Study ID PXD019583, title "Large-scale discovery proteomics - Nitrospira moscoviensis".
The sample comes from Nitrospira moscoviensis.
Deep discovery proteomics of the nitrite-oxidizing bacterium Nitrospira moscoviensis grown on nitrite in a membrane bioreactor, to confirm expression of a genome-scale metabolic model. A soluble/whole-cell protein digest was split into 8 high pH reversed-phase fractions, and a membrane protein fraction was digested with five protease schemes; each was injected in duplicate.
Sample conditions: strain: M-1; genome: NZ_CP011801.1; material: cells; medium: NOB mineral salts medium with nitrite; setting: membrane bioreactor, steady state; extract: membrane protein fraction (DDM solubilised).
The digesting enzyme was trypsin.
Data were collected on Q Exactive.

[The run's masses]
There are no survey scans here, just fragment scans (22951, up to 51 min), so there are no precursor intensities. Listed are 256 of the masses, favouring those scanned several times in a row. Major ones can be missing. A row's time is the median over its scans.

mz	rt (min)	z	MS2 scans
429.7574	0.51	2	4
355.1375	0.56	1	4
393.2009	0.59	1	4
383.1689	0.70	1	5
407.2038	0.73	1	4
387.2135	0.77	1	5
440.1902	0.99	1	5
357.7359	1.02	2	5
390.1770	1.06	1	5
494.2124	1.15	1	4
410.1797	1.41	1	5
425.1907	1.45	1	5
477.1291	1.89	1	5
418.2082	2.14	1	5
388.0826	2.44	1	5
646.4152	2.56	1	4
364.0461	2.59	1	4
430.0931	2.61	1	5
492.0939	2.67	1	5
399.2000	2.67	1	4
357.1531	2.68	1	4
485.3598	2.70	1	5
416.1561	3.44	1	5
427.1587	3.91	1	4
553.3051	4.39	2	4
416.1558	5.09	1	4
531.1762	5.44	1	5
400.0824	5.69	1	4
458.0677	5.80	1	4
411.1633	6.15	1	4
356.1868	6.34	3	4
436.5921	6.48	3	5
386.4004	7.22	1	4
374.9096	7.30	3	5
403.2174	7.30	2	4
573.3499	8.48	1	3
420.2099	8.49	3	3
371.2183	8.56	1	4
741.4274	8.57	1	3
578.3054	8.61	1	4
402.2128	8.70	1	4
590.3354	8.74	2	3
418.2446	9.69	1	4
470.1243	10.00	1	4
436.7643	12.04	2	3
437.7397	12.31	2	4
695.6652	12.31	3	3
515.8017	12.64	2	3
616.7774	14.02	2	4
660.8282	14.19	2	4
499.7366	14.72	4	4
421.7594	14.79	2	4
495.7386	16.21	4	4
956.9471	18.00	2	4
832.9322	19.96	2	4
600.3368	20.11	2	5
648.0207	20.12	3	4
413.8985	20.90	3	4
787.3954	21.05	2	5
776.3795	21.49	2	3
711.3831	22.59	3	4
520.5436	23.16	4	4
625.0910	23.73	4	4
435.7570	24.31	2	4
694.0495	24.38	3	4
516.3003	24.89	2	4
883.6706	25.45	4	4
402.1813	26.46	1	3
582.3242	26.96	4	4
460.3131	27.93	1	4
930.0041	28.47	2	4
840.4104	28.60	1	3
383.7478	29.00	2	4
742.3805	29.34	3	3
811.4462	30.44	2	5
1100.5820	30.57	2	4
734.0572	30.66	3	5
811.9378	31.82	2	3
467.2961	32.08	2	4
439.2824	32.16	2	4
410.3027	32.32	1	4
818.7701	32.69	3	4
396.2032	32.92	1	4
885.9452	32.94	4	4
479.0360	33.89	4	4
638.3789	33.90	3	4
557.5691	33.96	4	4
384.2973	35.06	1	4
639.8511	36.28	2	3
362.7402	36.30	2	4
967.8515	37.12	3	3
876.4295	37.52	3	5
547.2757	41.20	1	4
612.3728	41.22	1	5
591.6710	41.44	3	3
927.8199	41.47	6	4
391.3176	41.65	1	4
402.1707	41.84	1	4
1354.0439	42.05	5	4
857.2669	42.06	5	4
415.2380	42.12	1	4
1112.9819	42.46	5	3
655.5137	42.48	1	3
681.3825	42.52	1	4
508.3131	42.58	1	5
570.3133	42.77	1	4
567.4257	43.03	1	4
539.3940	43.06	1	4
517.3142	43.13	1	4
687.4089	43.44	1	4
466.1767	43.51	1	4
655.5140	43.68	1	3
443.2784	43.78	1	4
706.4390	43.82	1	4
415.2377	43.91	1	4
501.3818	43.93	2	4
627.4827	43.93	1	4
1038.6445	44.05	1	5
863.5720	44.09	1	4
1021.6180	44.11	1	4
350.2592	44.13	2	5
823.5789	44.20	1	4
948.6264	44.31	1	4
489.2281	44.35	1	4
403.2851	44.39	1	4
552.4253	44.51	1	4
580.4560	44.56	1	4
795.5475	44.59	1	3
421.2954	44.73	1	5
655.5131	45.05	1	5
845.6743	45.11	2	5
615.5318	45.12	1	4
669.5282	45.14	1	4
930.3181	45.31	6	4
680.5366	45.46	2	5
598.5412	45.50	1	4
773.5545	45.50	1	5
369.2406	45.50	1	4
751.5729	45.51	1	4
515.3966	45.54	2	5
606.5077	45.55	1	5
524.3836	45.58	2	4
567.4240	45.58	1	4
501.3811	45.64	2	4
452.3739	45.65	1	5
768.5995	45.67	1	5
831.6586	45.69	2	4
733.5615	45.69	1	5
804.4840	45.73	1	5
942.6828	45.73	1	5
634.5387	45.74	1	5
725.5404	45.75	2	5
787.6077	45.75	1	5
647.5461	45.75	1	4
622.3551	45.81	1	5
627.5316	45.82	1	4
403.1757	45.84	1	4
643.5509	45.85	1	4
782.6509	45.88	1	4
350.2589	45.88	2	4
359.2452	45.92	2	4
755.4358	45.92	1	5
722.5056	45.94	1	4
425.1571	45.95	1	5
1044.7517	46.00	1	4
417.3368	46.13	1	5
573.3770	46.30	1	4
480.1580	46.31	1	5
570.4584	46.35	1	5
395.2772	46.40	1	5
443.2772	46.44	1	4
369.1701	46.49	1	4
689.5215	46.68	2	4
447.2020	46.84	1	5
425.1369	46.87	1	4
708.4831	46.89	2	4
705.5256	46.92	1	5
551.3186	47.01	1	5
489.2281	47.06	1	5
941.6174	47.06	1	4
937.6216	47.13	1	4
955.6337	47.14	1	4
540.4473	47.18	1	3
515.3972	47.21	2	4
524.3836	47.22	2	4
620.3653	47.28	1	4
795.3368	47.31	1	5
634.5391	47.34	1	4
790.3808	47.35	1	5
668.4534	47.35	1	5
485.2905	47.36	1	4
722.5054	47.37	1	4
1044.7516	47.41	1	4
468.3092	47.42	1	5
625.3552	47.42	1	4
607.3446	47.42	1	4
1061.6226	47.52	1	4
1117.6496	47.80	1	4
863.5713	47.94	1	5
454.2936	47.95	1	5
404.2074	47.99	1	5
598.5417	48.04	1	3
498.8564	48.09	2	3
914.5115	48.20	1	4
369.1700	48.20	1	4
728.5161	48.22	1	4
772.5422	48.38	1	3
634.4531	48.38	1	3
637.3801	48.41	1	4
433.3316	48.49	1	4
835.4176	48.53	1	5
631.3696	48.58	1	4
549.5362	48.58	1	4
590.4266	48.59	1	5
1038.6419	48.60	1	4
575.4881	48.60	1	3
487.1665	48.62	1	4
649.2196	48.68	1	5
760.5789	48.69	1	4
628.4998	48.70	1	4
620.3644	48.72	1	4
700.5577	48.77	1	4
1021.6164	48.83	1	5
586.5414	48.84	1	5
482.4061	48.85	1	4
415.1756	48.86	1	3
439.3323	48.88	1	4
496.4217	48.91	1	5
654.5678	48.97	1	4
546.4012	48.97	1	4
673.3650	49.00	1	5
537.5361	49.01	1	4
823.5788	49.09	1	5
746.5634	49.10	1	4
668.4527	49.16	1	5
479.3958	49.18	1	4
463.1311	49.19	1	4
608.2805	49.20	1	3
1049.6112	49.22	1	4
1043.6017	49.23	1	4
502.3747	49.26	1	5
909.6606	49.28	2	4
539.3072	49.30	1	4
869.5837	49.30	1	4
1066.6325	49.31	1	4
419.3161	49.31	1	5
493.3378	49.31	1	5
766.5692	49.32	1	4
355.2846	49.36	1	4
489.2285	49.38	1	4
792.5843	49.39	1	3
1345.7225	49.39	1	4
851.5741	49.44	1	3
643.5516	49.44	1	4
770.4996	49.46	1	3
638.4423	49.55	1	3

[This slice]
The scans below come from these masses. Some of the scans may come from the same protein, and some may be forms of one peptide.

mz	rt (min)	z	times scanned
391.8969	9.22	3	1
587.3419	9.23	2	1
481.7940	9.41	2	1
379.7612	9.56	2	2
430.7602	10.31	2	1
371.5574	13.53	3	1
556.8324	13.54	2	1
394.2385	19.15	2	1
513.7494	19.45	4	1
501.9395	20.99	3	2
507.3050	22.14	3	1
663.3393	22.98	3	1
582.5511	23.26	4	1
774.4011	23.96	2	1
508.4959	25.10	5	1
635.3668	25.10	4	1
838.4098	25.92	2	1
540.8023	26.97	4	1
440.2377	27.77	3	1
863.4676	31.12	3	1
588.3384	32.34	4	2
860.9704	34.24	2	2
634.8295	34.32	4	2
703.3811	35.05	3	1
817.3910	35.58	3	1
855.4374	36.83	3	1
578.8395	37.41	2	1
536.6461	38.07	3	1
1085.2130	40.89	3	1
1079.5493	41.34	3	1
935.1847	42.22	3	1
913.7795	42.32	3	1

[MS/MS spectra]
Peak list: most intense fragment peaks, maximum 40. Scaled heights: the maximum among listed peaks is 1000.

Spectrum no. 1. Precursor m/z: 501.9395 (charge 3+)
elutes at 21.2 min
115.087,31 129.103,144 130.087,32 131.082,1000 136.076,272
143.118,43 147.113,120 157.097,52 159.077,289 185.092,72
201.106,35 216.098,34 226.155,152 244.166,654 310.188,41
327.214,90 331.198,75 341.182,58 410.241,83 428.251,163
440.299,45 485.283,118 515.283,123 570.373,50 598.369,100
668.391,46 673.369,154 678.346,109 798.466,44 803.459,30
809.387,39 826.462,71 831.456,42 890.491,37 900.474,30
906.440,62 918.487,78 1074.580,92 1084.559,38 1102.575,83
Peak labels: {"y1-H2O+": 129.103, "y1-NH3+": 130.087, "a2+": 131.082, "immonium Y": 136.076, "y1+": 147.113, "y3-H2O++": 157.097, "b2+": 159.077, "int. SP": 185.092, "b3+": 216.098, "y2-H2O+": 226.155, "y2+": 244.166, "int. GIR": 327.214, "y3+": 331.198, "y4-H2O+": 410.241, "y4+": 428.251, "int. GIRI": 440.299, "b5+": 485.283, "y5+": 515.283, "a6+": 570.373, "b6+": 598.369, "y12++": 673.369, "y6+": 678.346, "a8+": 798.466, "y7+": 809.387, "b8+": 826.462, "y8+": 906.440}
Peptide candidates: {"SAGIRIPMYSPSPK": "almost certain"}

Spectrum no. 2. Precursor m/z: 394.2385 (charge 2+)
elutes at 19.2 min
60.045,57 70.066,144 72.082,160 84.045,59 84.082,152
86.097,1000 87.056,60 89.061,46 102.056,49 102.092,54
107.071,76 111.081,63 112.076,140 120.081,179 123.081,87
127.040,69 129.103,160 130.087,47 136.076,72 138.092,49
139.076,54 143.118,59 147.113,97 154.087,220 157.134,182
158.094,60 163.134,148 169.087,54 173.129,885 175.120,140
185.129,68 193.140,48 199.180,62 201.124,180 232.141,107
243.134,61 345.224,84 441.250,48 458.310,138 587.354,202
Peak labels: {"a1+": 60.045, "immonium E-H2O": 84.045, "immonium L/I": 86.097, "immonium E": 102.056, "y1-NH3+": 158.094, "a2+": 173.129, "y1+": 175.120, "b2+": 201.124, "y2+": 232.141, "int. LE": 243.134, "y3+": 345.224, "y4+": 458.310, "y5+": 587.354}
Peptide candidates: {"SLELLGR": "almost certain"}

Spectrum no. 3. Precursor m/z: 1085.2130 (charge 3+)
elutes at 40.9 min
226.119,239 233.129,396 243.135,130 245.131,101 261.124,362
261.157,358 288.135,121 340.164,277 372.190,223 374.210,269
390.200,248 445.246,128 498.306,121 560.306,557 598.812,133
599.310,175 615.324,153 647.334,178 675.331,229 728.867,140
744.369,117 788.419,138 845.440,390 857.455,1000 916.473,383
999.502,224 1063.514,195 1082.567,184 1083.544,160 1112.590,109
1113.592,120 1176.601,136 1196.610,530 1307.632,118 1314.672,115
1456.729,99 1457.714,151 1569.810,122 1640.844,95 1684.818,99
Peak labels: {"int. PGA": 226.119, "int. PY-CO": 233.129, "b2+": 243.135, "int. FP": 245.131, "int. PY": 261.124, "y2+": 261.157, "int. PGAN": 340.164, "y3-H2O+": 372.190, "int. PYL": 374.210, "y3+": 390.200, "int. PYLA": 445.246, "b4+": 498.306, "y5+": 560.306, "b11++": 598.812, "b11++ iso1": 599.310, "b12++": 647.334, "y6+": 675.331, "b13++": 728.867, "y7+": 788.419, "y8+": 845.440, "b7+": 857.455, "y9+": 916.473, "y10+": 1063.514, "b10+": 1082.567, "y11+": 1176.601, "b11+": 1196.610, "y12+": 1307.632, "y13-CH4SO+": 1314.672, "b13+": 1456.729, "b14+": 1569.810, "b15+": 1640.844}
Peptide candidates: {"IEVRFPDPGANPYLAFSAMLM(+15.99)AGLDGIENK via the M+1 peak": "almost certain"}

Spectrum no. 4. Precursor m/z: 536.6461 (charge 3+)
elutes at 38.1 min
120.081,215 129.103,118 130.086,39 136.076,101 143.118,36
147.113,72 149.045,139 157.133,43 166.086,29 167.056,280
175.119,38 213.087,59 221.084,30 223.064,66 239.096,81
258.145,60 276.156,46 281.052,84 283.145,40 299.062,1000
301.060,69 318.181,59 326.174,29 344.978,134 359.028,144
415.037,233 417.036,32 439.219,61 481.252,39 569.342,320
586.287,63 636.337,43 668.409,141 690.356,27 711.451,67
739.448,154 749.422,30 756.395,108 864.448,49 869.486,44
Peak labels: {"immonium F": 120.081, "y1-H2O+": 129.103, "y1-NH3+": 130.086, "immonium Y": 136.076, "y1+": 147.113, "y2-H2O+": 258.145, "y2+": 276.156, "int. GLF": 318.181, "y3+": 439.219, "b5+": 569.342, "y4+": 586.287, "b6+": 668.409, "a7+": 711.451, "b7+": 739.448, "y6+": 756.395, "y7+": 869.486}
Peptide candidates: {"RALLDVALGLFYEK": "almost certain"}

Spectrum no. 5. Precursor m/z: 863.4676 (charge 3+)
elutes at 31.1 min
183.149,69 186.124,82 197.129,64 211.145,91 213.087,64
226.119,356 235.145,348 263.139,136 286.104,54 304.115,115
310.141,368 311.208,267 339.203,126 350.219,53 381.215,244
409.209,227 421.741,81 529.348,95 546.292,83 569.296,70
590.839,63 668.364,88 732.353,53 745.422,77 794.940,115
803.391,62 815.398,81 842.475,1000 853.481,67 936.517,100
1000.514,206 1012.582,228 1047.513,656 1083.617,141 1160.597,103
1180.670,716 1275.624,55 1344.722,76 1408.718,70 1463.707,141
Peak labels: {"int. PL-CO": 183.149, "b2+": 186.124, "int. VP": 197.129, "int. PL": 211.145, "int. PD": 213.087, "int. PAG": 226.119, "int. PPD": 310.141, "int. PAGL": 339.203, "int. PPDV": 409.209, "y7++": 421.741, "y4+": 529.348, "int. PLTEQ": 569.296, "y11++": 590.839, "int. PLTEQV": 668.364, "y6+": 745.422, "y15++": 794.940, "y7+": 842.475, "b8+": 853.481, "b9-CH4SO+": 936.517, "b9+": 1000.514, "y9+": 1012.582, "y10+": 1083.617, "y11+": 1180.670, "b13-CH4SO+": 1344.722, "b13+": 1408.718}
Peptide candidates: {"GKPLTEQVM(+15.99)PPDVPAGLPSELLQR": "highly likely"}

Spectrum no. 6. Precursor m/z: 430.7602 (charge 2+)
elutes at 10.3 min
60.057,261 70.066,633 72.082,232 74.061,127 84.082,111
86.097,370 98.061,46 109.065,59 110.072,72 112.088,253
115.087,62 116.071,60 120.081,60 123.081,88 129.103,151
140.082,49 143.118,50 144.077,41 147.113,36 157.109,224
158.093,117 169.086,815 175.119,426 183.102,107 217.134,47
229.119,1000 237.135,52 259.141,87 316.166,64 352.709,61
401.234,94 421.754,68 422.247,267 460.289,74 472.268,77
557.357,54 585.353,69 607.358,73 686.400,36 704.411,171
Peak labels: {"immonium P": 70.066, "immonium T": 74.061, "immonium L/I": 86.097, "immonium R-NH3": 112.088, "immonium F": 120.081, "y1-H2O+": 157.109, "y1-NH3+": 158.093, "y1+": 175.119, "b2-NH3+": 237.135, "y2-NH3+": 259.141, "int. PFA": 316.166, "y6++": 352.709, "b3+": 401.234, "parent-H2O++": 421.754, "parent-NH3++": 422.247, "y4+": 460.289, "b4+": 472.268, "a5+": 557.357, "b5+": 585.353, "y5+": 607.358, "b6+": 686.400, "y6+": 704.411}
Peptide candidates: {"RPFAITR": "almost certain"}

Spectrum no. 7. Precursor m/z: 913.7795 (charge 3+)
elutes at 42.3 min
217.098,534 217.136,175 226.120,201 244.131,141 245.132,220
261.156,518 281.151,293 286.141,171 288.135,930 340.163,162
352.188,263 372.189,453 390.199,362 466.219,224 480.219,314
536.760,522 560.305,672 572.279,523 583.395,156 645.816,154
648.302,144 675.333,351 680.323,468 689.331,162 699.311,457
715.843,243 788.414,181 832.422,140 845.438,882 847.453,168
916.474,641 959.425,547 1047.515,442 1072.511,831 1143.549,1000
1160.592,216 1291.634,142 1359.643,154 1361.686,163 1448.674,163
Peak labels: {"a2+": 217.136, "int. PGA": 226.120, "y2-NH3+": 244.131, "b2+": 245.132, "y2+": 261.156, "int. GLD": 286.141, "int. PGAN": 340.163, "y3-H2O+": 372.189, "y3+": 390.199, "y5+": 560.305, "y6+": 675.333, "b7+": 699.311, "y7+": 788.414, "y8+": 845.438, "y9+": 916.474, "b9+": 959.425, "y10+": 1047.515, "b10+": 1072.511, "b11+": 1143.549, "y11+": 1160.592, "y12+": 1291.634, "b13-H2O+": 1359.643, "b14+": 1448.674}
Peptide candidates: {"FPDPGANPYLAFSAMLMAGLDGIENK": "more likely than not", "PFDPGANPYLAFSAMLMAGLDGIENK": "less likely"}
These differ by one swap of neighbours.

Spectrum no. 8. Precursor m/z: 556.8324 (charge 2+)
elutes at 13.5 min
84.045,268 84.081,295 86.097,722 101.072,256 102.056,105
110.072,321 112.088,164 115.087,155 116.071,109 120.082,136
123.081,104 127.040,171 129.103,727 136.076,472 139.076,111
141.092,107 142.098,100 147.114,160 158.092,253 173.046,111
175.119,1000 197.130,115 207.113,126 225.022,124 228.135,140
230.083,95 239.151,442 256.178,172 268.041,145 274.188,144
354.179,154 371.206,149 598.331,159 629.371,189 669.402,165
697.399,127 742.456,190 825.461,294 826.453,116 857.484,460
Peak labels: {"immonium Q-NH3": 84.045, "immonium L/I": 86.097, "immonium Q": 101.072, "immonium R-NH3": 112.088, "y1-NH3+": 158.092, "y1+": 175.119, "int. LN": 228.135, "b2-NH3+": 239.151, "b2+": 256.178, "b3-NH3+": 354.179, "b3+": 371.206, "b5+": 598.331, "y5+": 629.371, "a6+": 669.402, "b6+": 697.399, "y6+": 742.456, "b7+": 825.461, "y7+": 857.484}
Peptide candidates: {"VRDLNVQIR": "almost certain"}

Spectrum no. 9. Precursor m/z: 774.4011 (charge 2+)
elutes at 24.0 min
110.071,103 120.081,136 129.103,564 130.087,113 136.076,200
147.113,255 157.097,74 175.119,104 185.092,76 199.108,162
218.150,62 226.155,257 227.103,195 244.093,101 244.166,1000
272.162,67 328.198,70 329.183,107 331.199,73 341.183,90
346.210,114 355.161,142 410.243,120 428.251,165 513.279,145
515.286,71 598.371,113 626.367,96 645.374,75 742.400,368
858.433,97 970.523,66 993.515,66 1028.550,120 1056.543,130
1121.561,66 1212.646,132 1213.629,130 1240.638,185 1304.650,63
Compared with scan 1, the neutral mass is about 43.99 Da heavier. The peaks in common include that scan's y1+, y2+, y3+, y4+ and y5+.
Peak labels: {"y1-H2O+": 129.103, "y1-NH3+": 130.087, "immonium Y": 136.076, "y1+": 147.113, "y2-H2O+": 226.155, "b3+": 244.093, "y2+": 244.166, "y3+": 331.199, "y4-H2O+": 410.243, "y4+": 428.251, "b5+": 513.279, "y5+": 515.286, "a6+": 598.371, "b6+": 626.367, "parent-CH4SO++": 742.400, "y8-CH4SO+": 858.433, "b12-CH4SO+": 1240.638, "b12+": 1304.650}
Peptide candidates: {"(+27.99)-SAGIRIPM(+15.99)YSPSPK": "highly likely"}

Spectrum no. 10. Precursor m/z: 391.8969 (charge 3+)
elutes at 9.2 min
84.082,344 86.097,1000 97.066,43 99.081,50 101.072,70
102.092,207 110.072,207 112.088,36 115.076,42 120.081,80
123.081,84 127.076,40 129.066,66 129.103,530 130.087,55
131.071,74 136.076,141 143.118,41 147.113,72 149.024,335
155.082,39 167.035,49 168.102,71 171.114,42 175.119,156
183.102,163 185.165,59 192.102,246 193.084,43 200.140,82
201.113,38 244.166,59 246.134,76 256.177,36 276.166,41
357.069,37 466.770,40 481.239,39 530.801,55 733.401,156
Peak labels: {"immonium K-NH3": 84.082, "immonium L/I": 86.097, "immonium R-NH3": 112.088, "immonium F": 120.081, "y1-H2O+": 129.103, "y1-NH3+": 130.087, "a2+": 143.118, "y1+": 147.113, "b2+": 171.114, "y2+": 244.166, "y8++": 466.770, "y10++": 530.801, "y6+": 733.401}
Peptide candidates: {"IGAAKADRFPK": "almost certain"}

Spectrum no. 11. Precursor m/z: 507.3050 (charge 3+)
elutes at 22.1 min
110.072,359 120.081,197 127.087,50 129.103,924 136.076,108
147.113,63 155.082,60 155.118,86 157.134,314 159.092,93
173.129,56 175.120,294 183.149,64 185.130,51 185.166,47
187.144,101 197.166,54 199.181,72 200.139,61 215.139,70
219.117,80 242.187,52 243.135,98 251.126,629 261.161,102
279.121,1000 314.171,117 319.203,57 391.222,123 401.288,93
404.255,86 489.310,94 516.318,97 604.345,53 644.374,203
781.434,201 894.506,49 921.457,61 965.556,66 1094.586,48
Peak labels: {"immonium H": 110.072, "a2+": 157.134, "y1+": 175.120, "b2+": 185.130, "int. LEA": 314.171, "y6++": 391.222, "y3+": 401.288, "y4+": 516.318, "y10++": 604.345, "y5+": 644.374, "y6+": 781.434, "y8+": 965.556, "y9+": 1094.586}
Peptide candidates: {"ALKLEAIHQDLLR": "almost certain"}

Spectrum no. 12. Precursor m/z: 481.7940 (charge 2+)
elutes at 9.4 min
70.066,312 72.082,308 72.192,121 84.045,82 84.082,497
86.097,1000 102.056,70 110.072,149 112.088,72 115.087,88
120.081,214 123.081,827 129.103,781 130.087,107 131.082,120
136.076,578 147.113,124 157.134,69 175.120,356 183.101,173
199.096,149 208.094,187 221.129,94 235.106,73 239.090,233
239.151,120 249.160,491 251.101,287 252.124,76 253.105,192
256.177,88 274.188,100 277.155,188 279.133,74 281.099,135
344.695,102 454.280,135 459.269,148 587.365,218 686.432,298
Peak labels: {"immonium V": 72.082, "immonium K-NH3": 84.082, "immonium L/I": 86.097, "immonium R-NH3": 112.088, "immonium Y": 136.076, "y1+": 175.120, "a2+": 249.160, "b2+": 277.155, "y4+": 459.269, "y5+": 587.365, "y6+": 686.432}
Peptide candidates: {"YIVKNVAR": "almost certain"}

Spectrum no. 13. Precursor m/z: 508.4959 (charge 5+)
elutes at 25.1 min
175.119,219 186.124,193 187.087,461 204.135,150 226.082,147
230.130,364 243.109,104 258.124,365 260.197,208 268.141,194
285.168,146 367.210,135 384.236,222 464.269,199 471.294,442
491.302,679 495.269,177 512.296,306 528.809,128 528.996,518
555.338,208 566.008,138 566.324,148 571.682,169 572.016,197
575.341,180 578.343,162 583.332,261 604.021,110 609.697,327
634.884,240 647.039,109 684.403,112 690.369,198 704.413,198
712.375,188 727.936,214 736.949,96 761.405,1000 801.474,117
Peak labels: {"y1+": 175.119, "y3-H2O++": 186.124, "int. NQ": 243.109, "b2-NH3+": 268.141, "b2+": 285.168, "b3-NH3+": 367.210, "b3+": 384.236, "y13+++": 491.302, "b4-NH3+": 495.269, "b4+": 512.296, "y9-NH3++": 528.809, "y14+++": 528.996, "a5+": 555.338, "y15+++": 571.682, "y15+++ iso1": 572.016, "y10-NH3++": 578.343, "b5+": 583.332, "y16+++": 609.697, "y11-NH3++": 634.884, "y6+": 704.413, "b6+": 712.375, "y13-NH3++": 727.936}
Peptide candidates: {"QRVQAENQLSVLVGRRPFAITR": "highly likely"}

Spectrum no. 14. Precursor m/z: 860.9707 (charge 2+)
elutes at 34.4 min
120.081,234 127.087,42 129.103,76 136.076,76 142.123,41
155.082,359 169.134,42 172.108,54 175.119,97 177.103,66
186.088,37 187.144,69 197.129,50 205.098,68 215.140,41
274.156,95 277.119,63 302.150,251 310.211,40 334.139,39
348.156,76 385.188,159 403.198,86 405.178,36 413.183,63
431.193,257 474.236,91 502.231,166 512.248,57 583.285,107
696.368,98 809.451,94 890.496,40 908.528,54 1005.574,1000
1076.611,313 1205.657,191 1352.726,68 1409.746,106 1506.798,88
Peak labels: {"immonium F": 120.081, "int. PG-CO": 127.087, "immonium Y": 136.076, "int. PG": 155.082, "y1+": 175.119, "int. GF-CO": 177.103, "a2+": 187.144, "b2-H2O+": 197.129, "int. GF": 205.098, "b2+": 215.140, "int. FE": 277.119, "int. PGF": 302.150, "int. PVL": 310.211, "int. GFE": 334.139, "int. FEA": 348.156, "int. TPGF": 403.198, "int. GFEA": 405.178, "int. PGFE": 431.193, "int. PGFEA": 502.231, "y4+": 512.248, "y5+": 583.285, "y6+": 696.368, "y7+": 809.451, "y8+": 908.528, "y9+": 1005.574, "y10+": 1076.611, "y11+": 1205.657, "y12+": 1352.726, "y13+": 1409.746, "y14+": 1506.798}
Peptide candidates: {"LTPGFEAPVLLAYSSR": "almost certain"}

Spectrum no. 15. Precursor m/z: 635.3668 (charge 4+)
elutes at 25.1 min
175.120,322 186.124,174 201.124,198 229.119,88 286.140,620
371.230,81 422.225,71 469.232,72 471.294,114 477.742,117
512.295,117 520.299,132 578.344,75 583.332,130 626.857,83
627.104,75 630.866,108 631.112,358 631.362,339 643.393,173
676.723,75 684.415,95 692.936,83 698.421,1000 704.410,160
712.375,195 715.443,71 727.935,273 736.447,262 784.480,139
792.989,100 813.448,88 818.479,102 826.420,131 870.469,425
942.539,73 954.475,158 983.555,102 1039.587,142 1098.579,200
The same neutral mass as scan 13, at another charge and at about the same time. The peaks in common include that scan's b4+, b5+, b6+, y1+ and y6+.
Peak labels: {"y1+": 175.120, "y3-H2O++": 186.124, "int. LS": 201.124, "b8-NH3++": 469.232, "b8++": 477.742, "b4+": 512.295, "y10-NH3++": 578.344, "b5+": 583.332, "parent-H2O++++": 630.866, "parent-NH3++++": 631.112, "parent-NH3++++ iso1": 631.362, "y11++": 643.393, "y12-NH3++": 684.415, "y12++": 692.936, "y6+": 704.410, "b6+": 712.375, "y13-NH3++": 727.935, "y13++": 736.447, "y14-NH3++": 784.480, "y14++": 792.989, "b7+": 826.420, "b8+": 954.475}
Peptide candidates: {"QRVQAENQLSVLVGRRPFAITR": "highly likely"}

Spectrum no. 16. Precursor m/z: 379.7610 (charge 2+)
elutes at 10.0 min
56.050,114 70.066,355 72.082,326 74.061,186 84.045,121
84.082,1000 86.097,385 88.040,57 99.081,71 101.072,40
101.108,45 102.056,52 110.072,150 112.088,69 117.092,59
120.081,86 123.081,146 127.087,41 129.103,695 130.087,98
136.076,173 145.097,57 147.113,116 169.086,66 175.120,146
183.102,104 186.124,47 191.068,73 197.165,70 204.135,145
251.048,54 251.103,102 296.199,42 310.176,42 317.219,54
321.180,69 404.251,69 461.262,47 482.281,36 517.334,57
Peak labels: {"immonium K-NH3": 84.082, "immonium L/I": 86.097, "a1+": 101.108, "y1-H2O+": 129.103, "y1-NH3+": 130.087, "y1+": 147.113, "y2-H2O+": 186.124, "y2+": 204.135, "y3+": 317.219, "y4+": 404.251, "y5+": 517.334}
Peptide candidates: {"KLISIGK": "almost certain"}

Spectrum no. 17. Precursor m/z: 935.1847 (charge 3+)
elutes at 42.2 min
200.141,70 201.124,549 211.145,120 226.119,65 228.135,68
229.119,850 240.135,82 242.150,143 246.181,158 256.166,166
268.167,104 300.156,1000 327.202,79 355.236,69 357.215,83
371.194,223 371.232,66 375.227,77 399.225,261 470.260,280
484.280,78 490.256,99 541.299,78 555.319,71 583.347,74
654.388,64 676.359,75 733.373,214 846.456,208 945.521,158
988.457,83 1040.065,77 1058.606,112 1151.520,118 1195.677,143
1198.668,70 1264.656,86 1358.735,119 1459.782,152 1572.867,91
Peak labels: {"a2+": 201.124, "b2+": 229.119, "int. AVA": 242.150, "y2+": 246.181, "int. ALA": 256.166, "b3+": 300.156, "int. ALAA": 327.202, "int. LAVA": 355.236, "y3-H2O+": 357.215, "a4+": 371.232, "y3+": 375.227, "b4+": 399.225, "b5+": 470.260, "y4+": 490.256, "b6+": 583.347, "b7+": 654.388, "y6+": 676.359, "y7+": 733.373, "y8+": 846.456, "y9+": 945.521, "y10+": 1058.606, "y11+": 1195.677, "y12+": 1358.735, "y13+": 1459.782, "y14+": 1572.867}
Peptide candidates: {"DLAVALAAFTSGLLTYHLVLGSVDEVK via the M+1 peak": "almost certain"}

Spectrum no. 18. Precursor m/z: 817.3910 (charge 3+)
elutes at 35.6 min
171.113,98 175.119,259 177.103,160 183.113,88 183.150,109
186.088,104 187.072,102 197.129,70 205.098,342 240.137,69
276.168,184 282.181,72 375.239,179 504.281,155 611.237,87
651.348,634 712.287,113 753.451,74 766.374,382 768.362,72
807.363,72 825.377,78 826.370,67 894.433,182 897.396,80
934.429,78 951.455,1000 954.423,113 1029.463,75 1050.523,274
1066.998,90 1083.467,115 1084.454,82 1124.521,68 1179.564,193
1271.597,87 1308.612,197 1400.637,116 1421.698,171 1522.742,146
Peak labels: {"int. GI": 171.113, "y1+": 175.119, "a2+": 177.103, "int. GQ": 186.088, "int. GE": 187.072, "b2+": 205.098, "y2+": 276.168, "y3+": 375.239, "y4+": 504.281, "y5+": 651.348, "y6+": 766.374, "y21+++": 768.362, "y7+": 894.433, "y8-NH3+": 934.429, "y8+": 951.455, "b10+": 1029.463, "y9+": 1050.523, "y19++": 1066.998, "y10+": 1179.564, "b12+": 1271.597, "y11+": 1308.612, "b13+": 1400.637, "y12+": 1421.698, "y13+": 1522.742}
Peptide candidates: {"FGIGEATDHTLEEVGQDFEVTR": "almost certain"}

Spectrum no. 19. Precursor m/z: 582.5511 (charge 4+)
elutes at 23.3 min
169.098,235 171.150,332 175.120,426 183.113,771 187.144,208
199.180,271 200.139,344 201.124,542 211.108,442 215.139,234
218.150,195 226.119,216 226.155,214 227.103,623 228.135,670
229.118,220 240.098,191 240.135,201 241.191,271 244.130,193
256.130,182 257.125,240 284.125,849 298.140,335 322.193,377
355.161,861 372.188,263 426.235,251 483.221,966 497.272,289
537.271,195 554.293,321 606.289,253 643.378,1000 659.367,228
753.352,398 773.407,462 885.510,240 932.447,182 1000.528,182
Peak labels: {"a2+": 200.139, "y2-NH3+": 201.124, "b2-NH3+": 211.108, "y2+": 218.150, "b2+": 228.135, "int. PGE": 284.125, "int. EPA": 298.140, "y6++": 322.193, "int. GEPA": 355.161, "y11+++": 426.235, "int. PKEAA": 497.272, "y6+": 643.378, "y8+": 885.510, "y9+": 1000.528}
Peptide candidates: {"INPGEPAEKDLYDLEPKEAAK": "highly likely"}

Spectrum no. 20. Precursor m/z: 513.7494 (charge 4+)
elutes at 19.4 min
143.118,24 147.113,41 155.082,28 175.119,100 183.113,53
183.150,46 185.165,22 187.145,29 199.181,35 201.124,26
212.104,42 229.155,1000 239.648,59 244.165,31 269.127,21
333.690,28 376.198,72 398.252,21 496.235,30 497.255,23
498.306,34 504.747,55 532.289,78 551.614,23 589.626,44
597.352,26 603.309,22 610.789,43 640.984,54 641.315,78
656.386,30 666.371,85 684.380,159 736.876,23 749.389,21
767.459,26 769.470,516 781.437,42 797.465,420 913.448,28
Peak labels: {"y1+": 175.119, "y3++": 239.648, "y6++": 376.198, "y8-NH3++": 496.235, "y12+++": 497.255, "y8++": 504.747, "y13+++": 551.614, "y14+++": 589.626, "y10++": 610.789, "y16+++": 640.984, "y16+++ iso1": 641.315}
Peptide candidates: {"MGPNYLRPDQETGDRFR": "highly likely"}

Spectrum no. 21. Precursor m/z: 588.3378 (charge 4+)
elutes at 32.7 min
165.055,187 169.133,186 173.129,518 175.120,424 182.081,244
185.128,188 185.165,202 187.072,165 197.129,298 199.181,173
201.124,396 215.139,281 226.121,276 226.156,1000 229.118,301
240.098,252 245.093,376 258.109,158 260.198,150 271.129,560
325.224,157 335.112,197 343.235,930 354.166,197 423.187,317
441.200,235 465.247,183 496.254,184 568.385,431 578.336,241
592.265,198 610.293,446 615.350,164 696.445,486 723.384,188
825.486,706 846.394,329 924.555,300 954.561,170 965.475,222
Peak labels: none made
Peptide candidates: unidentified

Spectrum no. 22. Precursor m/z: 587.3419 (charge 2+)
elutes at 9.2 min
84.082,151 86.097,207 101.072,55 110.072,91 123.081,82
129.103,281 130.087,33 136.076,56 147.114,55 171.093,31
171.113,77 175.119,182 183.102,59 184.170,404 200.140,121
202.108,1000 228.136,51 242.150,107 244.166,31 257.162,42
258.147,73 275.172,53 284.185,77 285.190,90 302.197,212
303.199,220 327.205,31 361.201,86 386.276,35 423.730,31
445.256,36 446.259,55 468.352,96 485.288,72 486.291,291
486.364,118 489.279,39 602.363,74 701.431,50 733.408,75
Same neutral mass as scan 10, at another charge and at about the same time. Shared peaks include that scan's b2+, y1+, y2+ and y6+.
Peak labels: {"immonium K-NH3": 84.082, "immonium L/I": 86.097, "y1-H2O+": 129.103, "y1-NH3+": 130.087, "y1+": 147.114, "b2+": 171.113, "b3+": 242.150, "y2+": 244.166, "y6+": 733.408}
Peptide candidates: {"IGAAKADRFPK": "highly likely"}

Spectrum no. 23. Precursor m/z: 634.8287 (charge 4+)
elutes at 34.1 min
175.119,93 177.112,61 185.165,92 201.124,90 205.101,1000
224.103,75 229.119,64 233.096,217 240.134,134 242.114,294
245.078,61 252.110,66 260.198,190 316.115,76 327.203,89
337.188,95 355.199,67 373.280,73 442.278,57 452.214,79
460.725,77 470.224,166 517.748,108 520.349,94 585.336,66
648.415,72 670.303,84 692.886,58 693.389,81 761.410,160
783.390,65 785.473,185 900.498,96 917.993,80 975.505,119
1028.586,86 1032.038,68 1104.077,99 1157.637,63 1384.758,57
Peak labels: {"int. SL": 201.124, "a2+": 205.101, "int. PGS-H2O": 224.103, "int. LD": 229.119, "b2+": 233.096, "int. PGS": 242.114, "int. DE": 245.078, "int. HN": 252.110, "y2+": 260.198, "int. DEA": 316.115, "int. PGSL": 355.199, "y3+": 373.280, "int. PGSLD": 470.224, "y4+": 520.349, "y5+": 648.415, "y11++": 692.886, "y11++ iso1": 693.389, "y12++": 761.410, "y6+": 785.473, "y7+": 900.498, "y15++": 917.993, "y16++": 975.505, "y8+": 1028.586, "y17++": 1032.038, "y19++": 1104.077, "y9+": 1157.637, "y11+": 1384.758}
Peptide candidates: {"TMPGSLDEALHNLEKDHQFLLK": "almost certain"}

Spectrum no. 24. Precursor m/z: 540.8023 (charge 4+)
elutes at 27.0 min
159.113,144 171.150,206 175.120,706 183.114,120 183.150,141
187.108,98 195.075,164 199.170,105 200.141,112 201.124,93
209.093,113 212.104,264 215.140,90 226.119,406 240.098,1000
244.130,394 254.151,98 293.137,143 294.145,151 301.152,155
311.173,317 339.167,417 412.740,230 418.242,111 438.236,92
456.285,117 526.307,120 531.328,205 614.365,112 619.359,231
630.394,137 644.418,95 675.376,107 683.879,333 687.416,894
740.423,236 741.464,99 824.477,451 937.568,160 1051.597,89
Peak labels: {"int. SV-CO": 159.113, "y1+": 175.120, "int. SV": 187.108, "a2+": 212.104, "b2+": 240.098, "int. DK": 244.130, "int. SVN": 301.152, "a3+": 311.173, "b3+": 339.167, "y7++": 412.740, "y3+": 418.242, "b4+": 438.236, "int. VDKI": 456.285, "y9++": 526.307, "y4+": 531.328, "y11++": 619.359, "y5+": 630.394, "y12++": 683.879, "y6+": 687.416, "y13++": 740.423, "y7+": 824.477, "y8+": 937.568, "y9+": 1051.597}
Peptide candidates: {"(-17.03)-QQVVDKIESVNLHGVLKDR": "almost certain"}

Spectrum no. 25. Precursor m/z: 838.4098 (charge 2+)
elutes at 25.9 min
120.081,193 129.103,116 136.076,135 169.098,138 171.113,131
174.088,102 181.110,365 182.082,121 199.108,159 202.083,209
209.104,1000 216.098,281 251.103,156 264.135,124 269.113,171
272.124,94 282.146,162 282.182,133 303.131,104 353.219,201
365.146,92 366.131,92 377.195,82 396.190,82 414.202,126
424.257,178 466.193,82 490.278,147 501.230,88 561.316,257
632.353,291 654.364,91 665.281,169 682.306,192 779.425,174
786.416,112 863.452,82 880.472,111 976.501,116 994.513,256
Peak labels: {"immonium F": 120.081, "immonium Y": 136.076, "int. AP": 169.098, "int. PT-CO": 171.113, "int. NS-CO": 174.088, "a2+": 181.110, "y1+": 182.082, "int. PT": 199.108, "int. NS": 202.083, "b2+": 209.104, "int. TN": 216.098, "y2-H2O+": 251.103, "y2+": 269.113, "int. PAL": 282.182, "int. TNS": 303.131, "int. APAL": 353.219, "y3-H2O+": 365.146, "y3-NH3+": 366.131, "b4+": 377.195, "int. TNPT": 414.202, "int. PALAA": 424.257, "y4-H2O+": 466.193, "b5+": 490.278, "int. PTTNS": 501.230, "b6+": 561.316, "b7+": 632.353, "y6-NH3+": 665.281, "y6+": 682.306, "b8+": 779.425, "b9+": 880.472, "b10-H2O+": 976.501, "b10+": 994.513}
Peptide candidates: {"HAPALAAFTNPTTNSY": "almost certain"}

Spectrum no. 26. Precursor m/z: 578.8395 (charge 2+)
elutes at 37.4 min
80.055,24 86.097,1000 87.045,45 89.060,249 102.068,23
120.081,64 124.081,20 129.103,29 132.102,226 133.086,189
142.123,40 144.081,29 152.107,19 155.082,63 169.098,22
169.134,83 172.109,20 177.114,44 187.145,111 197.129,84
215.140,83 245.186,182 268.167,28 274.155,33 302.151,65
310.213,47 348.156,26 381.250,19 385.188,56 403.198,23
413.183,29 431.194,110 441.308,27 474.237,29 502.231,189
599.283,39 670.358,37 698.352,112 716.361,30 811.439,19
Compared with scan 14, the neutral mass is about 564.26 Da lighter. The peaks in common include scan 14's b2+. Moved by the same mass: scan 14's y6+ to 132.102 (y1+ here), y7+ to 245.186 (y2+ here), y9+ to 441.308 (y4+ here).
Peak labels: {"immonium L/I": 86.097, "immonium F": 120.081, "y1+": 132.102, "int. PG": 155.082, "int. AP": 169.098, "a2+": 187.145, "b2-H2O+": 197.129, "b2+": 215.140, "y2+": 245.186, "int. APV": 268.167, "int. PGF": 302.151, "int. PVL": 310.213, "int. FEA": 348.156, "int. APVL": 381.250, "int. TPGF": 403.198, "int. PGFE": 431.194, "y4+": 441.308, "int. PGFEA": 502.231, "int. PGFEAP": 599.283, "b7-H2O+": 698.352, "b7+": 716.361}
Peptide candidates: {"LTPGFEAPVLL": "about even"}

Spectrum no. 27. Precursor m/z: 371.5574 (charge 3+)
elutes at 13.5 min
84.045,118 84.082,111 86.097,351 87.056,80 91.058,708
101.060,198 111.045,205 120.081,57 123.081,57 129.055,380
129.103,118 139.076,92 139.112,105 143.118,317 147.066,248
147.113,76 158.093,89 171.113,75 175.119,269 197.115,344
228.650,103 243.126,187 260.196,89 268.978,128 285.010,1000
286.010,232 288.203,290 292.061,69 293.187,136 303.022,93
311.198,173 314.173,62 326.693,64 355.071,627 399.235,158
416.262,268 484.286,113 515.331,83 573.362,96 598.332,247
Peak labels: {"immonium Q-NH3": 84.045, "immonium L/I": 86.097, "immonium N": 87.056, "y1-NH3+": 158.093, "y1+": 175.119, "y2+": 288.203, "y3-NH3+": 399.235, "y3+": 416.262, "b4+": 484.286, "y4+": 515.331, "b5+": 598.332}
Peptide candidates: {"VRDLNVQIR": "almost certain"}

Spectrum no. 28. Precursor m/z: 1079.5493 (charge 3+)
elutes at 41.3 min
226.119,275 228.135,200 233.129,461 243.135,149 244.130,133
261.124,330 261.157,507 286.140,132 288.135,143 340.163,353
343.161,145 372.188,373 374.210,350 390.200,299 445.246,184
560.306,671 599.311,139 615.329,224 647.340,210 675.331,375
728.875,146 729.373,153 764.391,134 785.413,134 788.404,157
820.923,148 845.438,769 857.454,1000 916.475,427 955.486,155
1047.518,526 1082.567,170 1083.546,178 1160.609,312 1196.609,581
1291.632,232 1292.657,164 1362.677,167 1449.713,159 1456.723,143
Peak labels: {"int. PGA": 226.119, "int. PY-CO": 233.129, "b2+": 243.135, "y2-NH3+": 244.130, "int. PY": 261.124, "y2+": 261.157, "int. GLD": 286.140, "int. PGAN": 340.163, "int. GLDG": 343.161, "y3-H2O+": 372.188, "int. PYL": 374.210, "y3+": 390.200, "int. PYLA": 445.246, "y5+": 560.306, "b12++": 647.340, "y6+": 675.331, "b14++": 785.413, "b15++": 820.923, "y8+": 845.438, "b7+": 857.454, "y9+": 916.475, "y10+": 1047.518, "b10+": 1082.567, "y11+": 1160.609, "b11+": 1196.609, "y12+": 1291.632, "y13+": 1362.677, "y14+": 1449.713, "b13+": 1456.723}
Peptide candidates: {"IEVRFPDPGANPYLAFSAMLMAGLDGIENK": "almost certain"}

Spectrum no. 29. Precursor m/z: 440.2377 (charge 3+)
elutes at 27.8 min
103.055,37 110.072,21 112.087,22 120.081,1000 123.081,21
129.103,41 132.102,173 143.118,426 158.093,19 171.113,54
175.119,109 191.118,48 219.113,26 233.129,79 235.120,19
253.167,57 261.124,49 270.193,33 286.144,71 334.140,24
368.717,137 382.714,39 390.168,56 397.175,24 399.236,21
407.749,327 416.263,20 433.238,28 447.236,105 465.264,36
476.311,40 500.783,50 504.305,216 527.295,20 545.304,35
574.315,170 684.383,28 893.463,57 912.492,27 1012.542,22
Peak labels: {"immonium H": 110.072, "immonium R-NH3": 112.087, "immonium F": 120.081, "y1+": 132.102, "b3-H2O++": 175.119, "int. PY-CO": 233.129, "int. PH": 235.120, "b2-NH3+": 253.167, "int. PY": 261.124, "b2+": 270.193, "b6++": 382.714, "int. PYE": 390.168, "b7++": 447.236, "a4+": 476.311, "b4+": 504.305, "b7+": 893.463}
Peptide candidates: {"LRPHPYEFFL": "almost certain"}

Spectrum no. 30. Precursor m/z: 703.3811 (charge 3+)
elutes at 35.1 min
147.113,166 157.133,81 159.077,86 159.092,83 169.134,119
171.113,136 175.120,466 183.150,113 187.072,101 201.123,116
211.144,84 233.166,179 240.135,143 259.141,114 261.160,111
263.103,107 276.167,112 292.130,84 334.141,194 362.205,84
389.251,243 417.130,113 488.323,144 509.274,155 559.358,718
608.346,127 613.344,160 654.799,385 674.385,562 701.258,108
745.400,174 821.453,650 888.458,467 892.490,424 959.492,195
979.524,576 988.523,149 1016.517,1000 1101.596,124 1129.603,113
Peak labels: {"int. SA": 159.077, "int. GL": 171.113, "y1+": 175.120, "int. GE": 187.072, "int. LS": 201.123, "a2+": 233.166, "y2-NH3+": 259.141, "b2+": 261.160, "int. FD": 263.103, "y2+": 276.167, "int. AFD": 334.141, "y3+": 389.251, "y4+": 488.323, "y5+": 559.358, "y6+": 674.385, "y7+": 821.453, "b8+": 888.458, "y8+": 892.490, "b9+": 959.492, "y9+": 979.524, "a10+": 988.523, "b10+": 1016.517, "b11+": 1129.603}
Peptide candidates: {"FLVRGEADAGLSAFDAVLTR": "almost certain"}

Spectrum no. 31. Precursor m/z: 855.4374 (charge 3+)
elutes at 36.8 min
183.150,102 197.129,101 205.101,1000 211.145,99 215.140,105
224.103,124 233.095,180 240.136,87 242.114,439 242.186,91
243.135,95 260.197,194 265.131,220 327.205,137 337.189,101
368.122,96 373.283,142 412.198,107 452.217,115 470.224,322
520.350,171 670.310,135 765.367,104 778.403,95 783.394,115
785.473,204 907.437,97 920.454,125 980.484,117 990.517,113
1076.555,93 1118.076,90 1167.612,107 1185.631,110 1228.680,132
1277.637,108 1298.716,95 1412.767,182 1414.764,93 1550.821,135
Peak labels: {"a2+": 205.101, "int. LE-CO": 215.140, "int. PGS-H2O": 224.103, "b2+": 233.095, "int. PGS": 242.114, "y2-H2O+": 242.186, "int. LE": 243.135, "y2+": 260.197, "y3+": 373.283, "int. PGSLD": 470.224, "y4+": 520.350, "y6+": 785.473, "y16-H2O++": 980.484, "y19++": 1118.076, "y9-H2O+": 1167.612, "y9+": 1185.631, "y10+": 1298.716, "y11+": 1412.767}
Peptide candidates: {"TMPGSLDEALHNLEK(+27.99)DHQFLLK": "about even"}

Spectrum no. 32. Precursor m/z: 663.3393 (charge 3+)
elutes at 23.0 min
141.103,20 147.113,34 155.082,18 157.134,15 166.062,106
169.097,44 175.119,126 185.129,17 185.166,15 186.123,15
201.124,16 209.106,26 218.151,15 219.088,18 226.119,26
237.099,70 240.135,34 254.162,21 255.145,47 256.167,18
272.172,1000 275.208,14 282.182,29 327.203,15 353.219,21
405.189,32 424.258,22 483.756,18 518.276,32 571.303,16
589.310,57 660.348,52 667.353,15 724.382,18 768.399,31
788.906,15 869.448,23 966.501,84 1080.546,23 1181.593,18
Peak labels: {"b1+": 166.062, "y1+": 175.119, "a2+": 209.106, "b2-H2O+": 219.088, "b2+": 237.099, "int. APA": 240.135, "int. ALA": 256.167, "int. PAL": 282.182, "int. ALAA": 327.203, "int. APAL": 353.219, "b4+": 405.189, "int. PALAA": 424.258, "y8++": 483.756, "b5+": 518.276, "b6-H2O+": 571.303, "b6+": 589.310, "b7+": 660.348, "y5+": 667.353, "y6+": 768.399, "y7+": 869.448, "y8+": 966.501, "y9+": 1080.546, "y10+": 1181.593}
Peptide candidates: {"(+27.99)-HAPALAAFTNPTTNSYKR": "highly likely"}

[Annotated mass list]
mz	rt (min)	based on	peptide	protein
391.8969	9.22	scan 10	IGAAKADRFPK	ttgC
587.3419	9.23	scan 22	IGAAKADRFPK	ttgC
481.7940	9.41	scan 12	YIVKNVAR	glnA
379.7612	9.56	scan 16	KLISIGK	rpoD
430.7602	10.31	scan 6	RPFAITR	ttgC
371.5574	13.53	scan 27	VRDLNVQIR	rpoD
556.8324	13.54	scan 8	VRDLNVQIR	rpoD
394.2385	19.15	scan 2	SLELLGR	RCK C-terminal domain-containing protein (A0A0K2GBZ5)
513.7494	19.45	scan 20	MGPNYLRPDQETGDRFR	ttgC
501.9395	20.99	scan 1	SAGIRIPMYSPSPK	glnA
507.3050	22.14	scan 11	ALKLEAIHQDLLR	RCK C-terminal domain-containing protein (A0A0K2GBZ5)
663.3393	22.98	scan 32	(+27.99)-HAPALAAFTNPTTNSYKR	glnA
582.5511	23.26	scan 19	INPGEPAEKDLYDLEPKEAAK	glnA
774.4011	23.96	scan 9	(+27.99)-SAGIRIPM(+15.99)YSPSPK	glnA
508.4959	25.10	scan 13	QRVQAENQLSVLVGRRPFAITR	ttgC
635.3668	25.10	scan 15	QRVQAENQLSVLVGRRPFAITR	ttgC
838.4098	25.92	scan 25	HAPALAAFTNPTTNSY	glnA
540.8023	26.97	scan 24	(-17.03)-QQVVDKIESVNLHGVLKDR	rpoD
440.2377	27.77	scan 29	LRPHPYEFFL	glnA
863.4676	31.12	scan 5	GKPLTEQVM(+15.99)PPDVPAGLPSELLQR	ttgC
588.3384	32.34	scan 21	not assigned	-
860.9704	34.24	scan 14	LTPGFEAPVLLAYSSR	glnA
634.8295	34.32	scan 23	TMPGSLDEALHNLEKDHQFLLK	glnA
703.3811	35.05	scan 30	FLVRGEADAGLSAFDAVLTR	RCK C-terminal domain-containing protein (A0A0K2GBZ5)
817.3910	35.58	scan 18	FGIGEATDHTLEEVGQDFEVTR	rpoD
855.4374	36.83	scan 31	TMPGSLDEALHNLEK(+27.99)DHQFLLK (only a guess)	glnA, if the peptide is right
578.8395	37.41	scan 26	LTPGFEAPVLL (uncertain)	glnA, if the peptide is right
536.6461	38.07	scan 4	RALLDVALGLFYEK	HTH tetR-type domain-containing protein (A0A0K2GH27)
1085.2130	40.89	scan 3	IEVRFPDPGANPYLAFSAMLM(+15.99)AGLDGIENK via the M+1 peak	glnA
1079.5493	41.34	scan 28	IEVRFPDPGANPYLAFSAMLMAGLDGIENK	glnA
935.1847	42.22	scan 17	DLAVALAAFTSGLLTYHLVLGSVDEVK via the M+1 peak	HTH tetR-type domain-containing protein (A0A0K2GH27)
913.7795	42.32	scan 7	FPDPGANPYLAFSAMLMAGLDGIENK (uncertain)	glnA, if the peptide is right

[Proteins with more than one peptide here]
- Scans 1, 3, 9, 12, 14, 19, 23, 25, 28, 29 and 32: 9 peptides of Glutamine synthetase (glnA, A0A0K2G9R8). These scans cover residues 239-246, 303-336, 339-352, 356-406, 409-430 and 456-465 of its 469 residues. Scans 7, 26 and 31 may belong here too.
- Scans 2, 11 and 30: 3 peptides of RCK C-terminal domain-containing protein (NITMOv2_2059, A0A0K2GBZ5). These scans cover residues 2-8, 70-89 and 110-122 of its 215 residues.
- Scans 4 and 17: 2 peptides of HTH tetR-type domain-containing protein (NITMOv2_3878, A0A0K2GH27). These scans cover residues 23-36 and 165-191 of its 209 residues.
- Scans 5, 6, 10, 13, 15, 20 and 22: 5 peptides of RND efflux system, outer membrane factor lipoprotein (ttgC, A0A0K2G6B8). These scans cover residues 25-41, 241-286 and 304-314 of its 478 residues.
- Scans 8, 16, 18, 24 and 27: 4 peptides of RNA polymerase sigma factor SigA (rpoD, A0A0K2G9K6). These scans cover residues 12-18, 241-259, 264-272 and 554-575 of its 605 residues.